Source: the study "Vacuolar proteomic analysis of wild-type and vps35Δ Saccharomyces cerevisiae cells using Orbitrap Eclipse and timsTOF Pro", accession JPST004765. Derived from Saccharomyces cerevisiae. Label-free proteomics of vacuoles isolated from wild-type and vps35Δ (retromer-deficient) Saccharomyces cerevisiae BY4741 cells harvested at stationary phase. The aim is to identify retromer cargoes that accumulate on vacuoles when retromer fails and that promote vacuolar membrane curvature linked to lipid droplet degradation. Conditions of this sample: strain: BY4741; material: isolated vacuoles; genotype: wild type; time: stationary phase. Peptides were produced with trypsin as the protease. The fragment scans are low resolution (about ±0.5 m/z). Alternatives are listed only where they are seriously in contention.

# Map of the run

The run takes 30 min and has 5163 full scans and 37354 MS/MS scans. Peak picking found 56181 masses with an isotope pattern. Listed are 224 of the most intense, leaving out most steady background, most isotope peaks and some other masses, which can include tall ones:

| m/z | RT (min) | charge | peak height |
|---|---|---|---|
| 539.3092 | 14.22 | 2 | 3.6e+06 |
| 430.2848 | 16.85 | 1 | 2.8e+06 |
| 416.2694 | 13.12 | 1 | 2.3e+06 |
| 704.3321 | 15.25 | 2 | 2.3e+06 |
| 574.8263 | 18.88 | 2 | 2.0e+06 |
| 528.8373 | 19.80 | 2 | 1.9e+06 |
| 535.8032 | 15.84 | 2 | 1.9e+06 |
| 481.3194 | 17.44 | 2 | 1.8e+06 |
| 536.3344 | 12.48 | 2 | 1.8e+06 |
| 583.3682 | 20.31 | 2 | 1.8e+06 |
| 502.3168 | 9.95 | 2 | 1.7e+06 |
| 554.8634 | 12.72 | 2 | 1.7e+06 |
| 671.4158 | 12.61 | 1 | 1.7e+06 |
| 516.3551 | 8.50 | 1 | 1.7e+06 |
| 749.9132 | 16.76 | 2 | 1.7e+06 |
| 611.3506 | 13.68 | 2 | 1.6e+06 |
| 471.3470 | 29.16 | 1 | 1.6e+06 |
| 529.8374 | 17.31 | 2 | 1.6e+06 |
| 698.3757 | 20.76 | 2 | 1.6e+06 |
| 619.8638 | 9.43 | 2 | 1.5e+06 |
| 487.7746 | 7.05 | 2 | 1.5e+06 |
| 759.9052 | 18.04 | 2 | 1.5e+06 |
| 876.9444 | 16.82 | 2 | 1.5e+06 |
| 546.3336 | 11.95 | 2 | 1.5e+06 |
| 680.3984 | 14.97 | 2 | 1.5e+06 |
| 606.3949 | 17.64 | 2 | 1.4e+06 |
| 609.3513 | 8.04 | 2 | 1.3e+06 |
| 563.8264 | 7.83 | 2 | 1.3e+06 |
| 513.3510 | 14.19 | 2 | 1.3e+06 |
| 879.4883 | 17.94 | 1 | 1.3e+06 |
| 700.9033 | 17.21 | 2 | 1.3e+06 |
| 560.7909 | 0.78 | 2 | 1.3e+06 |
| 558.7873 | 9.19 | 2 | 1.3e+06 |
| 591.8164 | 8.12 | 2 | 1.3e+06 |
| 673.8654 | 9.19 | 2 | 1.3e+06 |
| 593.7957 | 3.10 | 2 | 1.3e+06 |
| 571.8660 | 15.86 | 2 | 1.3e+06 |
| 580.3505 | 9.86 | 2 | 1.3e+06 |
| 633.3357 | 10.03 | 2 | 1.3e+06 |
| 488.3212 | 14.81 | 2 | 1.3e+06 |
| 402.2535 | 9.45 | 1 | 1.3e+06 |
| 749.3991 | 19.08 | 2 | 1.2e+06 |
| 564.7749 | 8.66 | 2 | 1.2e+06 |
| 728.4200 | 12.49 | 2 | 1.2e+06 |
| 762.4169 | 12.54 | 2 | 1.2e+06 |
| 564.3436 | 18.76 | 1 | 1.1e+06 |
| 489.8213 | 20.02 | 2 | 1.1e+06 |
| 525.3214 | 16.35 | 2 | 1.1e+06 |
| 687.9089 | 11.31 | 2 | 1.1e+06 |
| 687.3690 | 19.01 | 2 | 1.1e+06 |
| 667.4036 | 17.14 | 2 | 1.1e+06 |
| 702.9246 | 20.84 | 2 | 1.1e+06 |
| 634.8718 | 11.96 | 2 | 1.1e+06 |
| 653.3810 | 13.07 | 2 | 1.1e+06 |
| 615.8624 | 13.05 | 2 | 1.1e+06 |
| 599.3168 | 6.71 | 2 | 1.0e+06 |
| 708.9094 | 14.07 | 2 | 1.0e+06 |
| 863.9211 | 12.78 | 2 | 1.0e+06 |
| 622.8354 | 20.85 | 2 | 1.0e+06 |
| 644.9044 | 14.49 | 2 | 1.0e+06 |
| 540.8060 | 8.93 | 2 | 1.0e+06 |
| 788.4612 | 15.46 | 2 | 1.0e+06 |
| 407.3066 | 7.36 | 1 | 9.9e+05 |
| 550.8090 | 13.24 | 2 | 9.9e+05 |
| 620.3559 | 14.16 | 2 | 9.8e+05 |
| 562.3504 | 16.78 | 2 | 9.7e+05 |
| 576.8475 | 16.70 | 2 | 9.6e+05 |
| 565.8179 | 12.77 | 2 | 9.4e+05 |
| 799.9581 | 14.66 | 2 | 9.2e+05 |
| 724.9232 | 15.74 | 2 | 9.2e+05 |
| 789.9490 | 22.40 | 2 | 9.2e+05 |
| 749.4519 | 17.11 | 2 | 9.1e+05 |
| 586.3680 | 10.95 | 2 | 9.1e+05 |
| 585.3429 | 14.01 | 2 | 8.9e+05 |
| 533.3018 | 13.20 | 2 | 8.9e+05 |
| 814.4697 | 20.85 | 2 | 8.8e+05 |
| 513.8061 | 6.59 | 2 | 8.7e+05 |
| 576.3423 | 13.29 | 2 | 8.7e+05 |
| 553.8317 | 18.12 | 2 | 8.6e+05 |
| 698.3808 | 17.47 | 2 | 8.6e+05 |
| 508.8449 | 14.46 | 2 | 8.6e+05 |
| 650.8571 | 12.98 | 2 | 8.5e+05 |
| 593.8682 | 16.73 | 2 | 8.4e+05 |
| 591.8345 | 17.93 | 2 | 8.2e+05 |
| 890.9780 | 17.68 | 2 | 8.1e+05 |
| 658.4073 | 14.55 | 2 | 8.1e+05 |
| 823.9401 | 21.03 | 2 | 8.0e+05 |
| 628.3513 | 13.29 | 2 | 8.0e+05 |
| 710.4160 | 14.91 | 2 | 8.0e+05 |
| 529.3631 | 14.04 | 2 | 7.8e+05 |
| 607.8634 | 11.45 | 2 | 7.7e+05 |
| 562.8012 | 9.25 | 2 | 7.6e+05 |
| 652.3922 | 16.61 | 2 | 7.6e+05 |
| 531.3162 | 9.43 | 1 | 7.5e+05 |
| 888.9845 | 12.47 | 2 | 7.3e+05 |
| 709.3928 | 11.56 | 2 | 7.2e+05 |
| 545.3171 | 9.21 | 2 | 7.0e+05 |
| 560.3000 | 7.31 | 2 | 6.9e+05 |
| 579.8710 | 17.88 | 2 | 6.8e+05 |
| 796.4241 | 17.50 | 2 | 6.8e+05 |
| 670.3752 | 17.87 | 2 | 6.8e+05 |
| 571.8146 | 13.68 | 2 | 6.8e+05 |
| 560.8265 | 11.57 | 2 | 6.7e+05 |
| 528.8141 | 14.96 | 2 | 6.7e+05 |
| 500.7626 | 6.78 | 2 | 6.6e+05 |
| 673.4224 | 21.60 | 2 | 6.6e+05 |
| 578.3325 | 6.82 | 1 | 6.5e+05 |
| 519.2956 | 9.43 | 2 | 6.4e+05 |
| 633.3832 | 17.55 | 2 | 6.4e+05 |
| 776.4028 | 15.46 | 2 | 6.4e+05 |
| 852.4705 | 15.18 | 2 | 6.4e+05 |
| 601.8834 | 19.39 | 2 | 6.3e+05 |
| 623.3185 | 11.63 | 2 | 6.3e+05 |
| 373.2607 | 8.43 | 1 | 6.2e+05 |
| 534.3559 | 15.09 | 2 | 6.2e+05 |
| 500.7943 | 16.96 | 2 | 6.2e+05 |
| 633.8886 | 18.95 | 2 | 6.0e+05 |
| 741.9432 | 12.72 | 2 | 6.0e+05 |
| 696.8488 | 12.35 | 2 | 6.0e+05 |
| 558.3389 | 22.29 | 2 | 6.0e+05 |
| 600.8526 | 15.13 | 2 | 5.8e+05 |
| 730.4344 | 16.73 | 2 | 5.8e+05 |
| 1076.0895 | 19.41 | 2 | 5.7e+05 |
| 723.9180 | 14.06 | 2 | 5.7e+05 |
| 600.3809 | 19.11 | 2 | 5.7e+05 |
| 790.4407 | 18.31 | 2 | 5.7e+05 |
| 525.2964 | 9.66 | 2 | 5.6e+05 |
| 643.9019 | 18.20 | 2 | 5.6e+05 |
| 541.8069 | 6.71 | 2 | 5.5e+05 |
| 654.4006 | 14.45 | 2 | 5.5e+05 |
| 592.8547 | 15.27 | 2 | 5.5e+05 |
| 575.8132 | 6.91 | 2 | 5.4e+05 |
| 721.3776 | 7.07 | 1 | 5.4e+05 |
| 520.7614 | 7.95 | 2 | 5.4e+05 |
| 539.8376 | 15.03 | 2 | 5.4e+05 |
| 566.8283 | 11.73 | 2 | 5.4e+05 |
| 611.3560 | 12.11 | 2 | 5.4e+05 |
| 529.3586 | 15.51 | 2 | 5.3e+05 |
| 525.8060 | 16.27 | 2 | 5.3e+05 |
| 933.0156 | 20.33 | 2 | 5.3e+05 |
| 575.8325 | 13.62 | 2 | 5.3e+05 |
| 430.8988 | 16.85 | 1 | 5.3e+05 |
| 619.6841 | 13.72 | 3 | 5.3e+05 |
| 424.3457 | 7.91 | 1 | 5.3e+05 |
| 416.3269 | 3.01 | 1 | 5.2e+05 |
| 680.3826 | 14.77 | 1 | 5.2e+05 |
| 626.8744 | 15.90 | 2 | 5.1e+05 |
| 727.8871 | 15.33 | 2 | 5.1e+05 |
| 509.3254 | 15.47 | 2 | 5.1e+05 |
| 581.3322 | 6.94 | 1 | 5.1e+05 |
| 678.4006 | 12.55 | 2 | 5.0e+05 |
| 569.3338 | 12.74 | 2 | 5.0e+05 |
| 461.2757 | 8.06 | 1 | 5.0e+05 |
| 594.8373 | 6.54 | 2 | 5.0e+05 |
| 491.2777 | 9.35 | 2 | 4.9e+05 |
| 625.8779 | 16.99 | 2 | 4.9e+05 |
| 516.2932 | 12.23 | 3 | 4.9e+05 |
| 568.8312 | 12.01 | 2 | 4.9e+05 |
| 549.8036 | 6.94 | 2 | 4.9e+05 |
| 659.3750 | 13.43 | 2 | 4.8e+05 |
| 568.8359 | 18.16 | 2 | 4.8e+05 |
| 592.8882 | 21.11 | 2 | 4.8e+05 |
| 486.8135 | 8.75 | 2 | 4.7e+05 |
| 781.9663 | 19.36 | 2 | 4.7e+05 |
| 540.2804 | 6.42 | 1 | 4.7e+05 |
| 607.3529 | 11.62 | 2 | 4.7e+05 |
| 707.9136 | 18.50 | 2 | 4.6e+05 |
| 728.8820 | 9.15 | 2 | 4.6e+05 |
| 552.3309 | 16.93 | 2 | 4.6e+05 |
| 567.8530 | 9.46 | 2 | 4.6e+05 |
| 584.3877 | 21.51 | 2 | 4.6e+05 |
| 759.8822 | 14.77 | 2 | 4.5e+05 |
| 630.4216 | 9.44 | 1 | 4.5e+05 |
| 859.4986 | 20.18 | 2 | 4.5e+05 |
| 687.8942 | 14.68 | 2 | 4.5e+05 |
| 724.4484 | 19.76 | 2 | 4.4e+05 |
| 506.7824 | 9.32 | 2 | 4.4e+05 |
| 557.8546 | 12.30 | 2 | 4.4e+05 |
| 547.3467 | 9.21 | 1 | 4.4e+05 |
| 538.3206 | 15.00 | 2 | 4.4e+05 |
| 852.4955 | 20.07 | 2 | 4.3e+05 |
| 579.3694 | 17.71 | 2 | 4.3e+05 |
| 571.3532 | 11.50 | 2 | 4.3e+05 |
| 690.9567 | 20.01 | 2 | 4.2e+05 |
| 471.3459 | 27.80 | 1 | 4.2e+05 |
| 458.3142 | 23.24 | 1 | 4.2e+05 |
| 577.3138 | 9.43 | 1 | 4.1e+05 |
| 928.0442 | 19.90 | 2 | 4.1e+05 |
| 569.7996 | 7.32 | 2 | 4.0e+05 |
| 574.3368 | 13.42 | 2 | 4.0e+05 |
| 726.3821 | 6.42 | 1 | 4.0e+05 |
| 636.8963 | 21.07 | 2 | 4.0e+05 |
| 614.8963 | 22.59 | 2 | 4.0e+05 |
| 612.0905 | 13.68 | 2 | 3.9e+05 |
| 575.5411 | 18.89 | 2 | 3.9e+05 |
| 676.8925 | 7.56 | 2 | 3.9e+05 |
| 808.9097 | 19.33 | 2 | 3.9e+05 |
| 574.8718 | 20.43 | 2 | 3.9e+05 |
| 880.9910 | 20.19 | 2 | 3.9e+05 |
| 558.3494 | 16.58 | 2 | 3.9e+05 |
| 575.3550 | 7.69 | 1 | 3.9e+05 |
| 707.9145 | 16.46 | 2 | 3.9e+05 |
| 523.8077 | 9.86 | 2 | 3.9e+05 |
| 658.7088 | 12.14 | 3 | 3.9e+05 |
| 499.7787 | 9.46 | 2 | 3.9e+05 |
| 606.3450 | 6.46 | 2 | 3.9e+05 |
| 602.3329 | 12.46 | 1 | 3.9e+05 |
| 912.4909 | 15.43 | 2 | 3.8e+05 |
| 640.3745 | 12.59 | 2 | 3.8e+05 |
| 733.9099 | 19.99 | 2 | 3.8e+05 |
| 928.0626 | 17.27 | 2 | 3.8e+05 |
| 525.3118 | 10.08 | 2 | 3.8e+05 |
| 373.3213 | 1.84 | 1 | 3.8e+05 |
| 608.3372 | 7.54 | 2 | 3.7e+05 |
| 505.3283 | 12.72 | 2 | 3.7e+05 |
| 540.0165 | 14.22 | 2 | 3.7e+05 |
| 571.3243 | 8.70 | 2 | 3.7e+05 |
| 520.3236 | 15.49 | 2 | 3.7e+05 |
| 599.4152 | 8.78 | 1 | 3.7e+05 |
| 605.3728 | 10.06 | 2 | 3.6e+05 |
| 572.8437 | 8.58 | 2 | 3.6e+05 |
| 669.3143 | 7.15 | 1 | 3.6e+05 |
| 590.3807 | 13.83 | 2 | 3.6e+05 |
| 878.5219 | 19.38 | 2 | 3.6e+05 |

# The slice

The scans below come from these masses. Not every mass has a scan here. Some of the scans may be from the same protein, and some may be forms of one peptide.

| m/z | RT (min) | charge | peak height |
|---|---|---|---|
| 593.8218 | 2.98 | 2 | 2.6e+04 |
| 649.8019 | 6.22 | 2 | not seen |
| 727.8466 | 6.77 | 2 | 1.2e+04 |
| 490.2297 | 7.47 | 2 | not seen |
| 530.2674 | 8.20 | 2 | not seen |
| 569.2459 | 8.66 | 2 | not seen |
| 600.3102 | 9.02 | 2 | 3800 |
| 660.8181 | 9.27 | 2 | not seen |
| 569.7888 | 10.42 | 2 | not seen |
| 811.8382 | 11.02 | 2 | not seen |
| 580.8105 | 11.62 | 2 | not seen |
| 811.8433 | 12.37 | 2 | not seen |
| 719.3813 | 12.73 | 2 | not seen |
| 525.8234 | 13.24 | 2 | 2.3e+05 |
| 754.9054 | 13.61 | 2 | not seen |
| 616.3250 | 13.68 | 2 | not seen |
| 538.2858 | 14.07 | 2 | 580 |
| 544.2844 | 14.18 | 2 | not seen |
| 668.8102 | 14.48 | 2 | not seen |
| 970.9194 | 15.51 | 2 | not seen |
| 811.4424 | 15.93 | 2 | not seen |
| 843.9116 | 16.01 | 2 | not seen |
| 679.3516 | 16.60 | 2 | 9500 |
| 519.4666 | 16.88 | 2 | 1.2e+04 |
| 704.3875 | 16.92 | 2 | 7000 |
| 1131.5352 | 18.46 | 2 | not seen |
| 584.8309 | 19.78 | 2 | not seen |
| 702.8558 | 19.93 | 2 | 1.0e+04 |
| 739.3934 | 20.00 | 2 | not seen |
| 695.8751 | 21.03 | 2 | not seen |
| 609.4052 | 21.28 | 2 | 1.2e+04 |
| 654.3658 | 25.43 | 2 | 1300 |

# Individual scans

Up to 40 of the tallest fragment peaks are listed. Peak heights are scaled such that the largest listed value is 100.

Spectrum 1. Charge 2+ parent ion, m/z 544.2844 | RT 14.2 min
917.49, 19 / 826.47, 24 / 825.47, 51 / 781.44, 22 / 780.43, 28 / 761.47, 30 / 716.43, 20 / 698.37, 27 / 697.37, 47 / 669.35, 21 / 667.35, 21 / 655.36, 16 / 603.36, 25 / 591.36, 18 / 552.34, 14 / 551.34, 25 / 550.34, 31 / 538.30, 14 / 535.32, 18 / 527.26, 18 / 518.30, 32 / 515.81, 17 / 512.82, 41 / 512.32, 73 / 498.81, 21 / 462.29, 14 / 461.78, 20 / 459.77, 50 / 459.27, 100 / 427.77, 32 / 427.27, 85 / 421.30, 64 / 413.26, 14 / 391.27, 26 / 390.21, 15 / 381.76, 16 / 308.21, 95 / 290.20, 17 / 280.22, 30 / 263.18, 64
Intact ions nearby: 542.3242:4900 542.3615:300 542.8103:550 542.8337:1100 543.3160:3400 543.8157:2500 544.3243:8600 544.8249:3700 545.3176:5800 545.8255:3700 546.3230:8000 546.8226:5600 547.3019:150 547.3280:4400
Putative IDs:
  GLHLEM[Oxidation]KPF (confidence 99%)
Protein: NADPH-dependent 1-acyldihydroxyacetone phosphate reductase (AYR1, P40471)
Assigned peaks: y2 263.18, y3 391.27, y4 538.30, y5 667.35, y6 780.43, y7 917.49, y7^2 459.27, y8^2 515.81, b3 308.21, b4 421.30, b5 550.34, b6 697.37, b7 825.47, b7^2 413.26, b8^2 461.78, b3-18 290.20, a3 280.22, a6 669.35, prec-18^2 535.32, b6 13C 698.37, b7 13C 826.47

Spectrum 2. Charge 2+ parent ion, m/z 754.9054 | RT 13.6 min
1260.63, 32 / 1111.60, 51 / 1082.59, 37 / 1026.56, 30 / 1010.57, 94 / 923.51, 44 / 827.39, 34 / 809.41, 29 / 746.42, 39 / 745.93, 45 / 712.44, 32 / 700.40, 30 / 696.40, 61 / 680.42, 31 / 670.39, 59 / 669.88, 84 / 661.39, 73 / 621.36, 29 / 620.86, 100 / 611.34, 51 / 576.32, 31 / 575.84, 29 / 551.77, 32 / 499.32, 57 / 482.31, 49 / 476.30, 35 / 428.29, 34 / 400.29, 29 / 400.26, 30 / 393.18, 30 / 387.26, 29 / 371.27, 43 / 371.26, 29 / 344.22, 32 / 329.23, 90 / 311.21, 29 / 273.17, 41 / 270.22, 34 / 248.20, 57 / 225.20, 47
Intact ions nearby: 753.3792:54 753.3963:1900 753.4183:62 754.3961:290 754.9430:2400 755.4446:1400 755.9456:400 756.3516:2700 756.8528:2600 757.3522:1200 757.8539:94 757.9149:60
Putative IDs:
  AVVTGASGGIGYEVTK (confidence 90%)
Protein: NADPH-dependent 1-acyldihydroxyacetone phosphate reductase (AYR1, P40471)
Assigned peaks: y2 248.20, y4 476.30, y6 696.40, y7 809.41, y9 923.51, y10 1010.57, y14^2 669.88, b3 270.22, b4 371.27, b5 428.29, b6 499.32, b9 700.40, y5-18 621.36, a5 400.26, prec-18^2 745.93

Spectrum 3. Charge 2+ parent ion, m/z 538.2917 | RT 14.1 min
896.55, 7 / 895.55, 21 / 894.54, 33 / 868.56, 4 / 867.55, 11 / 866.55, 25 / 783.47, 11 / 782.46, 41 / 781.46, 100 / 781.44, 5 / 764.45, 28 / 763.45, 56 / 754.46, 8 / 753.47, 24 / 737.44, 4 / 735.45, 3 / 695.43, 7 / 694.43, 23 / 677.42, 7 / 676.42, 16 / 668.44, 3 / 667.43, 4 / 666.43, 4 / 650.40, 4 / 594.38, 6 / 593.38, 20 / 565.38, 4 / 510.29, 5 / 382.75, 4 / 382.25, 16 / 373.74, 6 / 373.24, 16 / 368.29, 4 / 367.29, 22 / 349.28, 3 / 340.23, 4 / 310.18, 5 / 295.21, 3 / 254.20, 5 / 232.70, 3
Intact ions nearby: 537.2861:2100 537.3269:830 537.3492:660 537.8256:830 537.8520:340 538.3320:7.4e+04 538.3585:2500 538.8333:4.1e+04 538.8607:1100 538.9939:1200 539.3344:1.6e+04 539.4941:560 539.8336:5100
Putative IDs:
  RPLPETSIY (confidence 99%)
Protein: NADPH-dependent 1-acyldihydroxyacetone phosphate reductase (AYR1, P40471)
Assigned peaks: y2 295.21, y3 382.25, b2 254.20, b3 367.29, b5 593.38, b6 694.43, b7 781.46, b8 894.54, b3-18 349.28, b6-18 676.42, b7-18 763.45, a5 565.38, a6 666.43, a7 753.47, a8 866.55, b3 13C 368.29, b6 13C 695.43, b7 13C 782.46, b8 13C 895.55

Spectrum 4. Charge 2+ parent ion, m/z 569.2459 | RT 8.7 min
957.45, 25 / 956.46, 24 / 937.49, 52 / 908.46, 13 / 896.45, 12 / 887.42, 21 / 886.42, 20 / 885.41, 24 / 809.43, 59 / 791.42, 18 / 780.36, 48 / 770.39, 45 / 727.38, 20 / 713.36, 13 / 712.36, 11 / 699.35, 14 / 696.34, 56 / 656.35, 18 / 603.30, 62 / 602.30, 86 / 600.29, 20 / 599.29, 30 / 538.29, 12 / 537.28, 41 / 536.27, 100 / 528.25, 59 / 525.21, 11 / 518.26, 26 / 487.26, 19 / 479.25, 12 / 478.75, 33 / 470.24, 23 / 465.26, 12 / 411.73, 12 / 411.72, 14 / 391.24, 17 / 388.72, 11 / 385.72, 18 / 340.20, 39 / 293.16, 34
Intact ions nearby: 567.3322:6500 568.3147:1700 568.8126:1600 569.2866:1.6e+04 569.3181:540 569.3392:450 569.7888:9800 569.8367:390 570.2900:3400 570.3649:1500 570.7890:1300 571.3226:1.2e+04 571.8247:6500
Putative IDs:
  DNKPM[Oxidation]PADAY (confidence 99%)
Protein: NADPH-dependent 1-acyldihydroxyacetone phosphate reductase (AYR1, P40471)
Assigned peaks: y5 536.27, y7 780.36, y8 908.46, b5 602.30, b6 699.35, b7 770.39, b7^2 385.72, b8 885.41, b9 956.46, b9^2 478.75, y5-18 518.26, b3-18 340.20, y5 13C 537.28

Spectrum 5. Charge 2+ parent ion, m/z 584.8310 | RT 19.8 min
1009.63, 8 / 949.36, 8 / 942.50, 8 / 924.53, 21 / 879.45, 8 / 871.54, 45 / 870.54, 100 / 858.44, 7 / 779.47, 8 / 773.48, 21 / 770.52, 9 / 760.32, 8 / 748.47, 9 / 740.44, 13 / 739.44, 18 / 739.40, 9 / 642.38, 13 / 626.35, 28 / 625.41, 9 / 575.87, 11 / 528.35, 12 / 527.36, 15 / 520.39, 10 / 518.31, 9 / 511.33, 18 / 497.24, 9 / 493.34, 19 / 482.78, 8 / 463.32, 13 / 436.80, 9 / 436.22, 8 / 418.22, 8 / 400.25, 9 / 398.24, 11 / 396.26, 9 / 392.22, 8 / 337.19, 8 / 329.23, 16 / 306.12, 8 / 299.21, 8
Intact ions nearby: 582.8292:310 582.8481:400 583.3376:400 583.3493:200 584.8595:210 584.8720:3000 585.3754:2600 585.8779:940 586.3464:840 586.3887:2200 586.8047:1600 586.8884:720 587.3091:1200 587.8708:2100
Putative IDs:
  ANLPDGKLDLL (confidence 55%)
Protein: NADPH-dependent 1-acyldihydroxyacetone phosphate reductase (AYR1, P40471), if the peptide is right
Assigned peaks: y7 773.48, y8 870.54, y8^2 436.22, b3 299.21, b4 396.26, b5 511.33, b9 924.53, b5-18 493.34, a10 1009.63, prec-18^2 575.87, y8 13C 871.54

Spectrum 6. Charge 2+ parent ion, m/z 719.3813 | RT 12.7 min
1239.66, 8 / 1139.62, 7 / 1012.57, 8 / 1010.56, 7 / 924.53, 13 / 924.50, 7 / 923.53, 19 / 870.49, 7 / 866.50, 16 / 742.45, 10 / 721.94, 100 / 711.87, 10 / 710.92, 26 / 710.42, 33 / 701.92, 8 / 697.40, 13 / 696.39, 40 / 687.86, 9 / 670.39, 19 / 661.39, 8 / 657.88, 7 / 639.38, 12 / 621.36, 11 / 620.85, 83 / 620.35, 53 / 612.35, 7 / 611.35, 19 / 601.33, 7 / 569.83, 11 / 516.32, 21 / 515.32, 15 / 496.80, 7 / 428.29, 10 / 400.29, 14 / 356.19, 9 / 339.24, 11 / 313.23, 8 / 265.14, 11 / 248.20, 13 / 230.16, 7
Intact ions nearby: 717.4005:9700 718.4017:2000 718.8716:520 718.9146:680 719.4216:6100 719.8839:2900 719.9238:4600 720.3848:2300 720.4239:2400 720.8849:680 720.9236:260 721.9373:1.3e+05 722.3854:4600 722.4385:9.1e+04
Against scan 2, this peptide measures about 71.05 Da lighter. The peaks in common include that scan's y2, y6, y9 and y10. Shifted by that mass: scan 2's b6 to 428.29 (b5 here).
Putative IDs:
  VVTGASGGIGYEVTK (confidence 99%)
Protein: NADPH-dependent 1-acyldihydroxyacetone phosphate reductase (AYR1, P40471)
Assigned peaks: y2 248.20, y5 639.38, y6 696.39, y8 866.50, y9 923.53, y10 1010.56, y12^2 569.83, y13 1239.66, y13^2 620.35, b5 428.29, b6 515.32, b9 742.45, y2-18 230.16, y10-18^2 496.80, b4-18 339.24, b8-18 611.35, a5 400.29, a8 601.33, prec-18^2 710.42, y6 13C 697.40, y9 13C 924.50

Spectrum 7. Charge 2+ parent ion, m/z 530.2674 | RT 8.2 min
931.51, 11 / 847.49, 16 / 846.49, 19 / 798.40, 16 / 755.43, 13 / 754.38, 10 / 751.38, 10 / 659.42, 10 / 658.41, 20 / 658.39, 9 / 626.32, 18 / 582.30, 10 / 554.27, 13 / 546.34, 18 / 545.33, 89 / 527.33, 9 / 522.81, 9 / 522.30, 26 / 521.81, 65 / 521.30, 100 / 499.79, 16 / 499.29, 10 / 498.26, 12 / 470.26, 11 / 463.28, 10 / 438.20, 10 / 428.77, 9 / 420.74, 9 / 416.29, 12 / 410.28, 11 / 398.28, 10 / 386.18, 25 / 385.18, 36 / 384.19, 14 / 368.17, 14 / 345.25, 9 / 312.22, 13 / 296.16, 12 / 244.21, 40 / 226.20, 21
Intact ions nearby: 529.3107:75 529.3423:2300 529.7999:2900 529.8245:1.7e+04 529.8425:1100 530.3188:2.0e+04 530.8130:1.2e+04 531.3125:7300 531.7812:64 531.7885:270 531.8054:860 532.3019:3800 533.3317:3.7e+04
Putative IDs:
  QGTDIEATPK (confidence 99%)
Protein: Transmembrane 9 superfamily member 1 (EMP70, P32802)
Assigned peaks: y2 244.21, y3 345.25, y4 416.29, y5 545.33, y6 658.41, y9 931.51, y2-18 226.20, y4-18 398.28, y5-18 527.33, y7-18 755.43, b4-18 384.19, b4-17 385.18, b5-17 498.26, b6-18 626.32, b8-18 798.40, prec-18^2 521.30, y5 13C 546.34, y6 13C 659.42

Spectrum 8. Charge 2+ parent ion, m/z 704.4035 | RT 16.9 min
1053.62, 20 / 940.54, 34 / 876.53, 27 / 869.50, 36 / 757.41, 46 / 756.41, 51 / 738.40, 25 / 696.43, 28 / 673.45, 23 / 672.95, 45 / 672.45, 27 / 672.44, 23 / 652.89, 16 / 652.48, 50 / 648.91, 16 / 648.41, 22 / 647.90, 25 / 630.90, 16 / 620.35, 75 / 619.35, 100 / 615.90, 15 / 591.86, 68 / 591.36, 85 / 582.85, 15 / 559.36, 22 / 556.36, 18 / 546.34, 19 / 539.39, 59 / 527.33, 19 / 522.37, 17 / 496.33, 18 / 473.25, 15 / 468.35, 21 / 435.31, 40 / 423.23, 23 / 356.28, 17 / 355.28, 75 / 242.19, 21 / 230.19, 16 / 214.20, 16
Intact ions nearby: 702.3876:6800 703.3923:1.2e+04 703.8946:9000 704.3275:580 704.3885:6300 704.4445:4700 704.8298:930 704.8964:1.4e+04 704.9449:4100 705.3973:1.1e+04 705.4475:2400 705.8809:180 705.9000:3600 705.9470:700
Putative IDs:
  LLQLALHPVEM[Oxidation]K (confidence 99%)
Protein: Squalene synthase ERG9 (ERG9, P29704)
Assigned peaks: y3 423.23, y5 619.35, y6 756.41, y7 869.50, y7^2 435.31, y8 940.54, y9 1053.62, y9^2 527.33, y10^2 591.36, y11^2 647.90, b3 355.28, b4 468.35, b5 539.39, b6 652.48, y6-18 738.40, b5-17 or y4 522.37, b3 13C 356.28

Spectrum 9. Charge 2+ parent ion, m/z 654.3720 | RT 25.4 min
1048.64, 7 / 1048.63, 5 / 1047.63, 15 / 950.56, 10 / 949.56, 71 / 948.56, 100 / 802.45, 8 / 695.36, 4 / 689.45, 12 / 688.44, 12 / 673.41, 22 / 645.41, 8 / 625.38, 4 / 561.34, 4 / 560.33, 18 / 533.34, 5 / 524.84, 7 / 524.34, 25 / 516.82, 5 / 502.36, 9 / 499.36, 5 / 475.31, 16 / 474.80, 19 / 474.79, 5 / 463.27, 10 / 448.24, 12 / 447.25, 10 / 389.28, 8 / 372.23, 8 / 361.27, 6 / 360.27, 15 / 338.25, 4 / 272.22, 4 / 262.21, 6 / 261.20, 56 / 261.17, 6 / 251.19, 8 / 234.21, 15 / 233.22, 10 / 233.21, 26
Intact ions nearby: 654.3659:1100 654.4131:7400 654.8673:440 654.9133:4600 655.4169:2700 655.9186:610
Putative IDs:
  IFVPYWLLEK (confidence 99%)
Protein: NADPH-dependent 1-acyldihydroxyacetone phosphate reductase (AYR1, P40471)
Assigned peaks: y3 389.28, y4 502.36, y5 688.44, y7 948.56, y7^2 474.80, y8 1047.63, y8^2 524.34, b2 261.20, b3 360.27, y3-17 372.23, a2 233.21, prec-18^2 645.41, y7 13C 949.56, y8 13C 1048.63

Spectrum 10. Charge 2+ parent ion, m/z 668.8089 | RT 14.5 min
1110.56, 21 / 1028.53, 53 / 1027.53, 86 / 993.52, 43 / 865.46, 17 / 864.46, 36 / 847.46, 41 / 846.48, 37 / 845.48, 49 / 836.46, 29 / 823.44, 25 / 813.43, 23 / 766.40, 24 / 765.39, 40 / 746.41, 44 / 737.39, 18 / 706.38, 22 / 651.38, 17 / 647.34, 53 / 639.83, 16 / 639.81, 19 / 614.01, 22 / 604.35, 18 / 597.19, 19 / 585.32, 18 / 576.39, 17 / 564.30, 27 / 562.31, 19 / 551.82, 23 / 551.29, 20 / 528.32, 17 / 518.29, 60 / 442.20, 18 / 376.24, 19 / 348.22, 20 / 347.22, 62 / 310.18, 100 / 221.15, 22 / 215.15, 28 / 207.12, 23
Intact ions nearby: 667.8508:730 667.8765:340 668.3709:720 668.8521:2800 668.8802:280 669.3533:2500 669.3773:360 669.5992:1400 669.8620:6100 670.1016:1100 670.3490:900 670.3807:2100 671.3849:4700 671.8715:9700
Putative IDs:
  DVEGLNHVYYQ (confidence 98%)
Protein: Methylenetetrahydrofolate dehydrogenase [NAD(+)] (MTD1, Q02046)
Assigned peaks: y2 310.18, y6 823.44, y8 993.52, b2 215.15, b7 765.39, b8 864.46, b9 1027.53, b8-17 847.46, a7 737.39, a8 836.46, b7 13C 766.40, b8 13C 865.46, b9 13C 1028.53

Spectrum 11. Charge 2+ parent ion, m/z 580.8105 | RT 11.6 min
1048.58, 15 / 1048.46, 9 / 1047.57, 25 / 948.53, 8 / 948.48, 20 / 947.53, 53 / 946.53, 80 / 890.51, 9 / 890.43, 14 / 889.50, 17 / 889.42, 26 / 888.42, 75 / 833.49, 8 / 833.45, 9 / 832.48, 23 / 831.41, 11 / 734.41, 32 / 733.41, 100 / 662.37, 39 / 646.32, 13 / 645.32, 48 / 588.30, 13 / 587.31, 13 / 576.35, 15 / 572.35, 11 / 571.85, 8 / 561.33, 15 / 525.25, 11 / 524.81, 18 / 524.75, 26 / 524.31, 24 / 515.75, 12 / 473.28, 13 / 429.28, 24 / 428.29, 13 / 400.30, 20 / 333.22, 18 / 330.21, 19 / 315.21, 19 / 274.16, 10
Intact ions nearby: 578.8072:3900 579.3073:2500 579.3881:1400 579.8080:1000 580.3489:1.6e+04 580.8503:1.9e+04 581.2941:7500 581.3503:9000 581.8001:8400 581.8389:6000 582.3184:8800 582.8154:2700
Putative IDs:
  ITGGVATDIADK (confidence 99%)
Protein: NADPH-dependent 1-acyldihydroxyacetone phosphate reductase (AYR1, P40471)
Assigned peaks: y3 333.22, y5 561.33, y6 662.37, y7 733.41, y8 832.48, y9 889.50, y10 946.53, y11 1047.57, y11^2 524.31, b5 428.29, y3-18 315.21, y4-17 429.28, y6-17 645.32, a5 400.30, prec-18^2 571.85, y6-17 13C 646.32, y7 13C 734.41, y8 13C 833.45, y10 13C 947.53, y11 13C 1048.46

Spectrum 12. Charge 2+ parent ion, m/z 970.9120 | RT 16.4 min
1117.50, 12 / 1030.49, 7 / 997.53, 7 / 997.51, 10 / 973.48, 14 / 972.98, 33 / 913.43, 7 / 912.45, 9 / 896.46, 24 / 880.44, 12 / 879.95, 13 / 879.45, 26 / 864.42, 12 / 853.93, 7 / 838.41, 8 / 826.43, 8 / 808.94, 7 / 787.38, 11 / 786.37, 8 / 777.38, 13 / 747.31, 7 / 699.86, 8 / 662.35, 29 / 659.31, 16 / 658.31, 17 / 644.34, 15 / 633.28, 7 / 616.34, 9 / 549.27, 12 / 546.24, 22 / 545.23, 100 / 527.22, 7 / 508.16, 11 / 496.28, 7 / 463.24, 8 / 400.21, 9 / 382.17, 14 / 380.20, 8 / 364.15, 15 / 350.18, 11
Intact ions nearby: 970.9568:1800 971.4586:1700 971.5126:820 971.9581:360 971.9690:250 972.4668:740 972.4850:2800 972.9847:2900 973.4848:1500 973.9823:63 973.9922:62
Putative IDs:
  FANESLYSNEQLYESM[Oxidation] (confidence 90%)
Protein: Squalene synthase ERG9 (ERG9, P29704)
Assigned peaks: y3 382.17, y4 545.23, y5 658.31, y6 786.37, b5 549.27, b6 662.35, b8 912.45, y3-18 364.15, y4-18 527.22, b6-18 644.34, y4 13C 546.24

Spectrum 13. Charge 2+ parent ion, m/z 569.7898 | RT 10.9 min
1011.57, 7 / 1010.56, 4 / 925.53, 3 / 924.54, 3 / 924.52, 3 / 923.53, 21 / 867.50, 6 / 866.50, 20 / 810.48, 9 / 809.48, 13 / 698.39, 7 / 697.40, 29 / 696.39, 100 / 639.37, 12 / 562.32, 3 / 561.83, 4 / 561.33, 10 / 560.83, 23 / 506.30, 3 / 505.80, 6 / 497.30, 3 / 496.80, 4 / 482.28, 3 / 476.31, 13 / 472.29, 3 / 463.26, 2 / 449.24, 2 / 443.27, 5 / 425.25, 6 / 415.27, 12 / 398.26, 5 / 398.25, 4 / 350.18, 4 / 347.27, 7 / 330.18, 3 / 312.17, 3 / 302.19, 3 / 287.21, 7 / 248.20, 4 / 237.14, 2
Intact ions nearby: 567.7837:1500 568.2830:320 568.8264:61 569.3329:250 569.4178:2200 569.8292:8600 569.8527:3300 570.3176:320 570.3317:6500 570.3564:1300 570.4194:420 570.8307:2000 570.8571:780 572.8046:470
Relative to scan 6, this peptide measures about 299.18 Da lighter. Shared peaks include that scan's y2, y5, y6, y8, y9 and y10. Moved by the same mass: scan 6's b9 to 443.27 (b6 here).
Putative IDs:
  GASGGIGYEVTK (confidence 99%)
Protein: NADPH-dependent 1-acyldihydroxyacetone phosphate reductase (AYR1, P40471)
Assigned peaks: y2 248.20, y3 347.27, y4 476.31, y5 639.37, y6 696.39, y7 809.48, y8 866.50, y9 923.53, y10 1010.56, y10^2 505.80, b5 330.18, b6 443.27, b5-18 312.17, b6-18 425.25, b7-18 482.28, a5 302.19, a6 415.27, a7 472.29, prec-18^2 560.83, y6 13C 697.40, y8 13C 867.50, y9 13C 924.52

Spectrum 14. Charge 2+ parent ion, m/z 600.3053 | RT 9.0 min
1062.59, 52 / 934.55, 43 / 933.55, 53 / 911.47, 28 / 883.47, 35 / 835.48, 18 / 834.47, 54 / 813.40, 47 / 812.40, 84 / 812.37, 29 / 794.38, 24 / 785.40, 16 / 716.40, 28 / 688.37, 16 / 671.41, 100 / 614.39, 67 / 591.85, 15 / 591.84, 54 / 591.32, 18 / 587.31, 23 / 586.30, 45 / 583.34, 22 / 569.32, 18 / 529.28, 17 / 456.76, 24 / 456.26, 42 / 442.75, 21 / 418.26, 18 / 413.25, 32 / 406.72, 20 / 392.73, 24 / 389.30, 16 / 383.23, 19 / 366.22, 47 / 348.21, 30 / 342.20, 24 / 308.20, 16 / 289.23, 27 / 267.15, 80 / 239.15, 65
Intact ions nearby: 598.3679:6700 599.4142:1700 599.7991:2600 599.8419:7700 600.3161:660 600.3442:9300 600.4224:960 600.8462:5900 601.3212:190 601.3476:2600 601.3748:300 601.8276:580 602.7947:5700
Putative IDs:
  HEVYGPEVAAK (confidence 99%)
Protein: DNA-directed RNA polymerase I subunit RPA190 (RPA190, P10964)
Assigned peaks: y3 289.23, y6 614.39, y7 671.41, y8 834.47, y9 933.55, y10 1062.59, b2 267.15, b3 366.22, b4 529.28, b5 586.30, b6^2 342.20, b7 812.40, b7^2 406.72, b8 911.47, b8^2 456.26, b3-18 348.21, b7-18 794.38, a2 239.15, prec-18^2 591.32, b5 13C 587.31, b7 13C 813.40, y8 13C 835.48

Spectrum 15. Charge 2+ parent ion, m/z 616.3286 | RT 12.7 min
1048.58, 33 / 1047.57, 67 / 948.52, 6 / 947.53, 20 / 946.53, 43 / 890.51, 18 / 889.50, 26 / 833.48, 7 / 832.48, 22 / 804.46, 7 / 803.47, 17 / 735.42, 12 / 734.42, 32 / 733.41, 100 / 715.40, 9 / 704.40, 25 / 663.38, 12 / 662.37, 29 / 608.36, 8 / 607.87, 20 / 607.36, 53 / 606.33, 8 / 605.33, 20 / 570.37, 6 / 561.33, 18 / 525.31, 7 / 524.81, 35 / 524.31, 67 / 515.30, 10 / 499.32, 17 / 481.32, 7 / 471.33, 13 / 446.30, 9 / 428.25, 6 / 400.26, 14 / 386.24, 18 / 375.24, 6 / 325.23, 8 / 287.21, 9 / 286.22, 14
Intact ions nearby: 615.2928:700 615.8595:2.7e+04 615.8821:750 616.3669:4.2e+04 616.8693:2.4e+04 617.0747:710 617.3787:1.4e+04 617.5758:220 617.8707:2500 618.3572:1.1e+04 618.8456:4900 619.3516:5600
Relative to scan 11, the neutral mass is about 71.04 Da heavier. Shared peaks include scan 11's y5, y6, y7, y8, y9, y10, y11 and y11^2. Moved by the same mass: that scan's b5 to 499.32 (b6 here).
Putative IDs:
  AITGGVATDIADK (confidence 99%)
Protein: NADPH-dependent 1-acyldihydroxyacetone phosphate reductase (AYR1, P40471)
Assigned peaks: y4 446.30, y5 561.33, y6 662.37, y7 733.41, y8 832.48, y9 889.50, y10 946.53, y11 1047.57, y11^2 524.31, b3 286.22, b5 400.26, b6 499.32, b7 570.37, y4-18 428.25, y7-18 715.40, y11-18^2 515.30, b4-18 325.23, b6-18 481.32, a6 471.33, prec-18^2 607.36, y6 13C 663.38, y7 13C 734.42, y8 13C 833.48, y9 13C 890.51, y10 13C 947.53, y11 13C 1048.58

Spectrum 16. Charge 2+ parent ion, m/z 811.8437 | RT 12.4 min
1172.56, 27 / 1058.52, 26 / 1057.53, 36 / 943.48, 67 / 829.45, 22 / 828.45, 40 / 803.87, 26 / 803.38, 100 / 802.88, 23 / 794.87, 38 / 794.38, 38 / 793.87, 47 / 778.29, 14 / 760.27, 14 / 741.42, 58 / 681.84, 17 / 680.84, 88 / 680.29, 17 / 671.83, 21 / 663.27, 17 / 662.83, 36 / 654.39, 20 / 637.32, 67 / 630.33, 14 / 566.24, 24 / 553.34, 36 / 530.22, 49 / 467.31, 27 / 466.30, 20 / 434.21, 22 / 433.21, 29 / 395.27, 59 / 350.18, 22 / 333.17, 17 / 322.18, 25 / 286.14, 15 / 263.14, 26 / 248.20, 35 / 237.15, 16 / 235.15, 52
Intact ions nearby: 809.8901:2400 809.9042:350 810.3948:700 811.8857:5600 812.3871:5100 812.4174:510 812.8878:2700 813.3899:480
Putative IDs:
  DFSTDNDSSTSAFTK (confidence 99%)
Protein: Glutathione transferase 3 (GTT3, P39996)
Assigned peaks: y2 248.20, y3 395.27, y4 466.30, y5 553.34, y6 654.39, y7 741.42, y8 828.45, y9 943.48, y10 1057.53, y11 1172.56, y13^2 680.84, b2 263.14, b3 350.18, b5 566.24, b6 680.29, y13-18^2 671.83, b3-17 333.17, b4-18 433.21, b6-17 663.27, b7-17 778.29, a2 235.15, a3 322.18, y12^2 or y6-17 637.32, prec-18^2 802.88, y8 13C 829.45, y10 13C 1058.52

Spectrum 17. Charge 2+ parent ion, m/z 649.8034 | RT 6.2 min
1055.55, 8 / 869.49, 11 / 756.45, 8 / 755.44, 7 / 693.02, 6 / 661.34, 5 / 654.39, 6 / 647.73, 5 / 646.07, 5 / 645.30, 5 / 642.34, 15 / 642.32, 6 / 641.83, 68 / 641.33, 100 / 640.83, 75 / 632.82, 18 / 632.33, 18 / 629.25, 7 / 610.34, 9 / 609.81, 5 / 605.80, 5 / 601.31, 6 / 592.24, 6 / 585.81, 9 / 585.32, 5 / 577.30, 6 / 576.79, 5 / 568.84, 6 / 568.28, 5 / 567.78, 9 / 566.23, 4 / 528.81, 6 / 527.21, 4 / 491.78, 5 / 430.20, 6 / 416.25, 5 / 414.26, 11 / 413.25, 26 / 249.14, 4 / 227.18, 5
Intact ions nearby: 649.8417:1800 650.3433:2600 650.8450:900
Putative IDs:
  QDGENTLQHEK (confidence 99%)
Protein: Nucleoporin NUP145 (NUP145, P49687)
Assigned peaks: y3 413.25, y5 654.39, y6 755.44, y7 869.49, y9 1055.55, y10^2 585.81, b4 430.20, b6 645.30, b2-17 227.18, b5-17 527.21, b10-18^2 567.78, prec-18^2 640.83

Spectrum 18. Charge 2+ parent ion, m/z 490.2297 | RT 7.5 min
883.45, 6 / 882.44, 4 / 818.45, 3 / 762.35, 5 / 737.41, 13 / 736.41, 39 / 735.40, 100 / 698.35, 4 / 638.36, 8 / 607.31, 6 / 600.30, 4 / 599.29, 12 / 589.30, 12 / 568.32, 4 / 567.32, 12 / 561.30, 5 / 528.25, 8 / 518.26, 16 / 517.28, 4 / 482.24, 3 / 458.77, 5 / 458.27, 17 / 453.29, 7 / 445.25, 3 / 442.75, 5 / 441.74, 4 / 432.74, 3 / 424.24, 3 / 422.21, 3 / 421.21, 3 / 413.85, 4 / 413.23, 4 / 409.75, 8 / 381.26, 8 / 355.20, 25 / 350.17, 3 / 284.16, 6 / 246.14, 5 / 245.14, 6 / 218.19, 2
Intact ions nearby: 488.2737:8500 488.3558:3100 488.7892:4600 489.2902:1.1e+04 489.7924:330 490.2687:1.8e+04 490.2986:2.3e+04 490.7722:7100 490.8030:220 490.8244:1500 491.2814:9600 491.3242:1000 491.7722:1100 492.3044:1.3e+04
Putative IDs:
  PM[Oxidation]PADAYAK (confidence 99%)
Protein: NADPH-dependent 1-acyldihydroxyacetone phosphate reductase (AYR1, P40471)
Assigned peaks: y2 218.19, y3 381.26, y5 567.32, y5^2 284.16, y6 638.36, y7 735.40, y8 882.44, y8^2 441.74, b2 245.14, b4 413.23, b5 528.25, b6 599.29, b7 762.35, y5 13C 568.32, b6 13C 600.30, y7 13C 736.41

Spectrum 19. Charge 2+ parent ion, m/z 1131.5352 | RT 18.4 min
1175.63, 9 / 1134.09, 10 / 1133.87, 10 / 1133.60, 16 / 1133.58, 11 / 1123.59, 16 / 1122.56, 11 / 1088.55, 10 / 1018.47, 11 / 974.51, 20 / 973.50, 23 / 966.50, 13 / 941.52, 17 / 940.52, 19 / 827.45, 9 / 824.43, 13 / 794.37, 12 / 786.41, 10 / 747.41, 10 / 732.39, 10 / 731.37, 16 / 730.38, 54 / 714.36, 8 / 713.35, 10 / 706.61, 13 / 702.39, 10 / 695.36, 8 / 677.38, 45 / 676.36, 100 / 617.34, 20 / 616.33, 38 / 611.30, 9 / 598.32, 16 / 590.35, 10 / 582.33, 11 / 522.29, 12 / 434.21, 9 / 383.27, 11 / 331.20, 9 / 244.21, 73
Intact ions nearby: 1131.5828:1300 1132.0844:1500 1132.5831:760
Putative IDs:
  SSGVEGVNPIFSDPEAPGYDPK (confidence 99%)
Protein: Pleiotropic ABC efflux transporter of multiple drugs (PDR5, P33302)
Assigned peaks: y2 244.21, y4 522.29, y6 676.36, y7 747.41, y9 973.50, y10 1088.55, y11 1175.63, y18^2 966.50, b4 331.20, b7 616.33, b8 730.38, b9 827.45, b10 940.52, b7-18 598.32, b8-17 713.35, a8 702.39, prec-18^2 1122.56, b7 13C 617.34, y6 13C 677.38, b8 13C 731.37

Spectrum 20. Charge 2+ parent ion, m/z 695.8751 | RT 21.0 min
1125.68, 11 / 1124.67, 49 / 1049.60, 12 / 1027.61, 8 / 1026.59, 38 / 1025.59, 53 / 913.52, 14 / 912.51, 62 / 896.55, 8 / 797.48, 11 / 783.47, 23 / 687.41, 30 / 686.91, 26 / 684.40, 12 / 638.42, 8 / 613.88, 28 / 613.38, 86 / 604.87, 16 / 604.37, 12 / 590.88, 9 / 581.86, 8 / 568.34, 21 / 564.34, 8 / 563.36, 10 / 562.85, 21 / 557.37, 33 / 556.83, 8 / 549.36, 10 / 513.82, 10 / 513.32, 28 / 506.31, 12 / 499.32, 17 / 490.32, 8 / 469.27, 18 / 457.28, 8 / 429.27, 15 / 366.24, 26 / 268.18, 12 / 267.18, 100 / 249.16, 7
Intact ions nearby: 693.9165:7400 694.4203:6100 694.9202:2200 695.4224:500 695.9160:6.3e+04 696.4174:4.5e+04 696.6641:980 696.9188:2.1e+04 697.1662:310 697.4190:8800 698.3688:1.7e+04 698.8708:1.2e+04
Putative IDs:
  LDISKPEEIVTF (confidence 99%)
Protein: NADPH-dependent 1-acyldihydroxyacetone phosphate reductase (AYR1, P40471)
Assigned peaks: y2 267.18, y3 366.24, y9 1049.60, y10^2 581.86, b4 429.27, b5 557.37, b7 783.47, b8 912.51, b9 1025.59, b9^2 513.32, b10 1124.67, b10^2 562.85, b11^2 613.38, y2-18 249.16, prec-18^2 686.91, b8 13C 913.52, b9 13C 1026.59, b10 13C 1125.68

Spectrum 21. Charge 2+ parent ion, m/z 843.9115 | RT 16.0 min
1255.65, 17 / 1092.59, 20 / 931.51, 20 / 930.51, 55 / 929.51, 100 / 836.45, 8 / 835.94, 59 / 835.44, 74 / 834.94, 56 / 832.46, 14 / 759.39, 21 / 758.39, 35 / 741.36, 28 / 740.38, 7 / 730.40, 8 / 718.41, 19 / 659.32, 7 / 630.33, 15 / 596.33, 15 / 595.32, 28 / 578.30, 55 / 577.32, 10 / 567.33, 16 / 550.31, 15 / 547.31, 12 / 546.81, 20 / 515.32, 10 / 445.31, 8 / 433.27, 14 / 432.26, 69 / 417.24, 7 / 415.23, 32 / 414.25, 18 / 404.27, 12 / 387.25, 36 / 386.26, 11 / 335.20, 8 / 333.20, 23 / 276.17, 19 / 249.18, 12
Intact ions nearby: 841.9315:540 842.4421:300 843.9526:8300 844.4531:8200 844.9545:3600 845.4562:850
Putative IDs:
  QFGVYYPNGESNALK (confidence 99%)
Protein: Probable circularly permuted 1,3-beta-glucanase TOS1 (TOS1, P38288)
Assigned peaks: y4 445.31, y7 718.41, y8 832.46, y9 929.51, y10 1092.59, y10^2 546.81, y11 1255.65, b2 276.17, b3 333.20, b4 432.26, b5 595.32, b6 758.39, y5-17 515.32, b4-18 414.25, b4-17 415.23, b5-18 577.32, b5-17 578.30, b6-18 740.38, b6-17 741.36, a4 404.27, a5 567.33, a6 730.40, prec-18^2 834.94, b4 13C 433.27, b6 13C 759.39, y9 13C 930.51

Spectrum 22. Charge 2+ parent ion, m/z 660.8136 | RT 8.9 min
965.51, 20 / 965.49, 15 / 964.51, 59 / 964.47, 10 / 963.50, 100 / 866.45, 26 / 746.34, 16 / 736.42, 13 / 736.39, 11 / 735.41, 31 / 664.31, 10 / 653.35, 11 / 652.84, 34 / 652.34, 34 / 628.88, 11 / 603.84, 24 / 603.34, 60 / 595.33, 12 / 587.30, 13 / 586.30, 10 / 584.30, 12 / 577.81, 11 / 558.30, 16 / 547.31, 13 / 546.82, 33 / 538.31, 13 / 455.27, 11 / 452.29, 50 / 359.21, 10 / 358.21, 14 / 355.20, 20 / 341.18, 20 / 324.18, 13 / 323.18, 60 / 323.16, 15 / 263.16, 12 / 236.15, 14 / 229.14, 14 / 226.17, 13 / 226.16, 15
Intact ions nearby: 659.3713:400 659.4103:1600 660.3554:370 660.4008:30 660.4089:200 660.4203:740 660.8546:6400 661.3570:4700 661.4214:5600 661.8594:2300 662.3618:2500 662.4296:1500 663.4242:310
Putative IDs:
  DNKPMPADAYAK (confidence 99%)
Protein: NADPH-dependent 1-acyldihydroxyacetone phosphate reductase (AYR1, P40471)
Assigned peaks: y4 452.29, y7 735.41, y8 866.45, y9 963.50, y11^2 603.34, b3 358.21, b4 455.27, b5 586.30, b3-17 341.18, a5 558.30, y9 13C 964.47

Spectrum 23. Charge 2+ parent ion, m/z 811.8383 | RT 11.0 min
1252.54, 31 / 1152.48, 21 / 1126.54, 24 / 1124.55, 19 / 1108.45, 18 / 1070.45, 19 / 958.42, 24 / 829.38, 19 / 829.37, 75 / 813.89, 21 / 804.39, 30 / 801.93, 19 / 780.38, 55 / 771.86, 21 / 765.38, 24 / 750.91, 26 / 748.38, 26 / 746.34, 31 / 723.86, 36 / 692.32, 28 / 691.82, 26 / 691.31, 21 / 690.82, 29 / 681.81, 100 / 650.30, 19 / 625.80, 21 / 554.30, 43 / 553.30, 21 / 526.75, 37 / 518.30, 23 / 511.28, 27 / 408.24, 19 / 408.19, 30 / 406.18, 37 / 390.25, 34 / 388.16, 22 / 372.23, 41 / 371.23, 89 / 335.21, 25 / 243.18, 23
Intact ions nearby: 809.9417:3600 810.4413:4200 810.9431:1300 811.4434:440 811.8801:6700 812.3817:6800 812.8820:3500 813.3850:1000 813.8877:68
Putative IDs:
  IEQFM[Oxidation]EEM[Oxidation]YQDK (confidence 99%)
Protein: Squalene synthase ERG9 (ERG9, P29704)
Assigned peaks: y3 390.25, y4 553.30, y6 829.37, y7 958.42, y9 1252.54, y10^2 690.82, b2 243.18, b3 371.23, b4 518.30, b8 1070.45

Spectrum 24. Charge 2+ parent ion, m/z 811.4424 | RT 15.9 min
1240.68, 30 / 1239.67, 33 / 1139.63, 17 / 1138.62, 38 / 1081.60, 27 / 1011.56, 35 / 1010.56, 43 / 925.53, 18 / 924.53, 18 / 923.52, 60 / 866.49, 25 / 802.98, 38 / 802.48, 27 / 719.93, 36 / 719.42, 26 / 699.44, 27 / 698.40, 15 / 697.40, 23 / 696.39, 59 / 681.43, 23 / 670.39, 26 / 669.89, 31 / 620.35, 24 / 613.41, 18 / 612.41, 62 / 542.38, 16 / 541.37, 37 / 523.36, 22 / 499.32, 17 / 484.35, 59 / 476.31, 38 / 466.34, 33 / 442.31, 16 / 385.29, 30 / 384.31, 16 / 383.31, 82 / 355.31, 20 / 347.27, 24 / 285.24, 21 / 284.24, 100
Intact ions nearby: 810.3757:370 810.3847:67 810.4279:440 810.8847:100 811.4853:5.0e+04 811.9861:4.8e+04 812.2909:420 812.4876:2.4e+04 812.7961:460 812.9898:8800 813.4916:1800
Relative to scan 2, the neutral mass is about 113.07 Da heavier. Shared peaks include that scan's y4, y6, y9, y10 and y14^2. Moved by the same mass: that scan's b3 to 383.31 (b4 here), b4 to 484.35 (b5 here), b5 to 541.37 (b6 here), b6 to 612.41 (b7 here).
Putative IDs:
  IAVVTGASGGIGYEVTK (confidence 99%)
Protein: NADPH-dependent 1-acyldihydroxyacetone phosphate reductase (AYR1, P40471)
Assigned peaks: y3 347.27, y4 476.31, y6 696.39, y8 866.49, y9 923.52, y10 1010.56, y11 1081.60, y12 1138.62, y13 1239.67, y13^2 620.35, y14^2 669.89, y15^2 719.42, b3 284.24, b4 383.31, b5 484.35, b6 541.37, b7 612.41, b8 699.44, b5-18 466.34, b6-18 523.36, b8-18 681.43, a4 355.31, prec-18^2 802.48, b4 13C 384.31, b6 13C 542.38, b7 13C 613.41, y6 13C 697.40, y9 13C 924.53, y12 13C 1139.63, y13 13C 1240.68

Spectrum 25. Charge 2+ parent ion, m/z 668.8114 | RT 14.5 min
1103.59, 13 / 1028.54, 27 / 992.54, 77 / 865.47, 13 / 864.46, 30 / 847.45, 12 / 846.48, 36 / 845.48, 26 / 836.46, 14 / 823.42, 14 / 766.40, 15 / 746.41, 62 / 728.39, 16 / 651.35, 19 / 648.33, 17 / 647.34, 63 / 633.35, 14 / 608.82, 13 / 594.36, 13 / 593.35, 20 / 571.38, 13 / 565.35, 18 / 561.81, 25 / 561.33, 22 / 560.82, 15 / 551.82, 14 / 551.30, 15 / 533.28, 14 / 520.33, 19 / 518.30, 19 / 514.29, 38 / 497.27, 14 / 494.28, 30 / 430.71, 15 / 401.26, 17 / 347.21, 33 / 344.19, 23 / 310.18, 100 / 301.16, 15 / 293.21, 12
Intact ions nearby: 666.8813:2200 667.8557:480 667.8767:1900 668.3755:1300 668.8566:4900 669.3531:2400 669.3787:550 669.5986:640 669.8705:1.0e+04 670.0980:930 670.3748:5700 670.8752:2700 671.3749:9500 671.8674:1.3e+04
The same precursor as scan 10 and at about the same time. Shared peaks include that scan's b8, y2 and y6.
Putative IDs:
  DVEGLNHVYYQ (confidence 98%)
Protein: Methylenetetrahydrofolate dehydrogenase [NAD(+)] (MTD1, Q02046)
Assigned peaks: y2 310.18, y6 823.42, y9^2 561.81, b3 344.19, b4 401.26, b5 514.29, b8 864.46, y2-17 293.21, b8-18 846.48, a8 836.46, y8^2 or b5-17 497.27, b8 13C 865.47

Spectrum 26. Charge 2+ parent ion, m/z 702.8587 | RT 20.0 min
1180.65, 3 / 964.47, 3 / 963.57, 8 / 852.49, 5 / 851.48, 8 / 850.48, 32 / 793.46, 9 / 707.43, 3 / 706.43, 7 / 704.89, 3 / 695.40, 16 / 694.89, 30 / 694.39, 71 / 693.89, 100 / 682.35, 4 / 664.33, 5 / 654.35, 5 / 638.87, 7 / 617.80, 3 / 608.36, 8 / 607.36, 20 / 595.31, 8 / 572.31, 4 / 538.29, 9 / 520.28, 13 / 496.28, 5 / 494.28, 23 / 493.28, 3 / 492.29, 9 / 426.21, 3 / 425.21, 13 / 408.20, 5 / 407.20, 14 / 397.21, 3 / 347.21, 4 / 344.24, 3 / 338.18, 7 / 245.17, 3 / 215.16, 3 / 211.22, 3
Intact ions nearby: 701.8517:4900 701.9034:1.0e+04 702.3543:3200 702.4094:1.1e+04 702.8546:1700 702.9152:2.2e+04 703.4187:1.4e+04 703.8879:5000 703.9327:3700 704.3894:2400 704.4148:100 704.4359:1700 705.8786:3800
Putative IDs:
  QPESLGSVIFGDR (confidence 99%)
Protein: Transmembrane 9 superfamily member 1 (EMP70, P32802) (or a close relative)
Assigned peaks: y3 347.21, y4 494.28, y5 607.36, y6 706.43, y7 793.46, y7^2 397.21, y8 850.48, y9 963.57, y12^2 638.87, b3-17 338.18, b4-17 425.21, b5-17 538.29, b6-17 595.31, b7-17 682.35, prec-18^2 693.89, b4-17 13C 426.21, y5 13C 608.36, y6 13C 707.43, y8 13C 851.48, y9 13C 964.47

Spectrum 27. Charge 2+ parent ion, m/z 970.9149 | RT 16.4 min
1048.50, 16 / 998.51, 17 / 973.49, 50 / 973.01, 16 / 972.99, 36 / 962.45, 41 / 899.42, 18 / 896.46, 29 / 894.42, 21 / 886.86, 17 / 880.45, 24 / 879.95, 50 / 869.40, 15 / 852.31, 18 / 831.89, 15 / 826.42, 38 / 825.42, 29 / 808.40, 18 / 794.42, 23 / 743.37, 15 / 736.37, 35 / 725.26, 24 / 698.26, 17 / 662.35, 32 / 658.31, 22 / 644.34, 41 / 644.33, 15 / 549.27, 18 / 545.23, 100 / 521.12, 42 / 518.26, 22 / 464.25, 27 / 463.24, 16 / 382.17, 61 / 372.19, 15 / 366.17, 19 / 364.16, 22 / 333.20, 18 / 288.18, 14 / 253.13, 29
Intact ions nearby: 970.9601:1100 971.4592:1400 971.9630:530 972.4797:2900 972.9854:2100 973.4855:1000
The same precursor as scan 12 and at about the same time. The peaks in common include scan 12's b5, b6, y3, y4 and y5.
Putative IDs:
  FANESLYSNEQLYESM[Oxidation] (confidence 99%)
Protein: Squalene synthase ERG9 (ERG9, P29704)
Assigned peaks: y2 253.13, y3 382.17, y4 545.23, y5 658.31, b3 333.20, b5 549.27, b6 662.35, b7 825.42, y3-18 364.16, b6-18 644.34, b7-17 808.40, b8-18 894.42, a9 998.51

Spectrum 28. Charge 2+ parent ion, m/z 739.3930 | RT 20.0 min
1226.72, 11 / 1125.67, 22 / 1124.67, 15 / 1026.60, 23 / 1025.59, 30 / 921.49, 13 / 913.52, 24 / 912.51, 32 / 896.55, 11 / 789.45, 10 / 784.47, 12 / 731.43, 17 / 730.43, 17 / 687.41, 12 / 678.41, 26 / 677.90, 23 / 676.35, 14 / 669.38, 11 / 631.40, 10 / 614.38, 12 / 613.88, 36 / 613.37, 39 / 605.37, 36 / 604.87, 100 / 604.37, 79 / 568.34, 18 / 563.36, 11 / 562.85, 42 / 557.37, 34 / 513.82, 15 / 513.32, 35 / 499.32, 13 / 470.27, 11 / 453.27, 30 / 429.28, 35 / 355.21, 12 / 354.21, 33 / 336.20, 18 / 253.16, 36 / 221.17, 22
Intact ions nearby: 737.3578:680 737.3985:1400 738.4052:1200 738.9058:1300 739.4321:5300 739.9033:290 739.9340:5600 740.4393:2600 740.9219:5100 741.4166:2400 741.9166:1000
Relative to scan 20, the neutral mass is about 87.04 Da heavier. Shared peaks include scan 20's b4, b5, b8, b9, b9^2, b10, b10^2 and b11^2. Shifted by that mass: that scan's y2 to 354.21 (y3 here), y3 to 453.27 (y4 here).
Putative IDs:
  LDISKPEEIVTFS (confidence 99%)
Protein: NADPH-dependent 1-acyldihydroxyacetone phosphate reductase (AYR1, P40471)
Assigned peaks: y2 253.16, y3 354.21, y4 453.27, y8 921.49, b4 429.28, b5 557.37, b8 912.51, b9 1025.59, b9^2 513.32, b10 1124.67, b10^2 562.85, b11^2 613.37, y3-18 336.20, prec-18^2 730.43, b9 13C 1026.60

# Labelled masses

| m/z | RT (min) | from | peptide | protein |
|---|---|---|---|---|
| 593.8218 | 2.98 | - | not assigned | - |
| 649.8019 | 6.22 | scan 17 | QDGENTLQHEK | NUP145 |
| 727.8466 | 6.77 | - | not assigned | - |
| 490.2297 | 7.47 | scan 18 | PM[Oxidation]PADAYAK | AYR1 |
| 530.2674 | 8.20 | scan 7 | QGTDIEATPK | EMP70 |
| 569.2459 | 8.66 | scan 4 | DNKPM[Oxidation]PADAY | AYR1 |
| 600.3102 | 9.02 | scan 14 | HEVYGPEVAAK | RPA190 |
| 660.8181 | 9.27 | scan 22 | DNKPMPADAYAK | AYR1 |
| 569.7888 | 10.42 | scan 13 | GASGGIGYEVTK | AYR1 |
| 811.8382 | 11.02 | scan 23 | IEQFM[Oxidation]EEM[Oxidation]YQDK | ERG9 |
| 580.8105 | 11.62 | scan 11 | ITGGVATDIADK | AYR1 |
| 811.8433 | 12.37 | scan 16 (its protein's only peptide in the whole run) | DFSTDNDSSTSAFTK | GTT3 (rests on one peptide) |
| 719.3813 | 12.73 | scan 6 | VVTGASGGIGYEVTK | AYR1 |
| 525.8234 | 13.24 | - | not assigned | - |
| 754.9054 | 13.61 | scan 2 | AVVTGASGGIGYEVTK | AYR1 |
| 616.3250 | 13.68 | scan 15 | AITGGVATDIADK | AYR1 |
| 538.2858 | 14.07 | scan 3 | RPLPETSIY | AYR1 |
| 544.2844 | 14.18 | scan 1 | GLHLEM[Oxidation]KPF | AYR1 |
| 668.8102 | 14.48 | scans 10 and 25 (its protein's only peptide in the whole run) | DVEGLNHVYYQ | MTD1 (rests on one peptide) |
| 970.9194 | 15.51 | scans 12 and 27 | FANESLYSNEQLYESM[Oxidation] | ERG9 |
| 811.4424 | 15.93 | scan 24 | IAVVTGASGGIGYEVTK | AYR1 |
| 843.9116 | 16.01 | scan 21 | QFGVYYPNGESNALK | TOS1 |
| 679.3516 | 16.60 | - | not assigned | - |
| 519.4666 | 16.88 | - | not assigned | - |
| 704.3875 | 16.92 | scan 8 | LLQLALHPVEM[Oxidation]K | ERG9 |
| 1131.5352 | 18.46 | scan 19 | SSGVEGVNPIFSDPEAPGYDPK | PDR5 |
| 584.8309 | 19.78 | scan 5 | ANLPDGKLDLL (uncertain) | AYR1, if the peptide is right |
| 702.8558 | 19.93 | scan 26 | QPESLGSVIFGDR | EMP70 (or a close relative) |
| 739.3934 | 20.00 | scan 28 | LDISKPEEIVTFS | AYR1 |
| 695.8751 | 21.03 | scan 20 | LDISKPEEIVTF | AYR1 |
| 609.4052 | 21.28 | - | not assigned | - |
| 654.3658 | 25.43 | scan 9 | IFVPYWLLEK | AYR1 |

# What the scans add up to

- Scans 1, 2, 3, 4, 6, 9, 11, 13, 15, 18, 20, 22, 24 and 28: 14 peptides of NADPH-dependent 1-acyldihydroxyacetone phosphate reductase (AYR1, P40471). These scans cover residues 11-27, 63-75, 170-178, 185-206, 224-235 and 264-273 of its 297 residues. Scan 5 may belong here too.
- Scans 7 and 26: 2 peptides of Transmembrane 9 superfamily member 1 (EMP70, P32802). These scans cover residues 91-103 and 181-190 of its 667 residues. 1 of the peptides could also come from a close relative.
- Scans 8, 12, 23 and 27: 3 peptides of Squalene synthase ERG9 (ERG9, P29704). These scans cover residues 4-15, 199-214 and 373-384 of its 444 residues.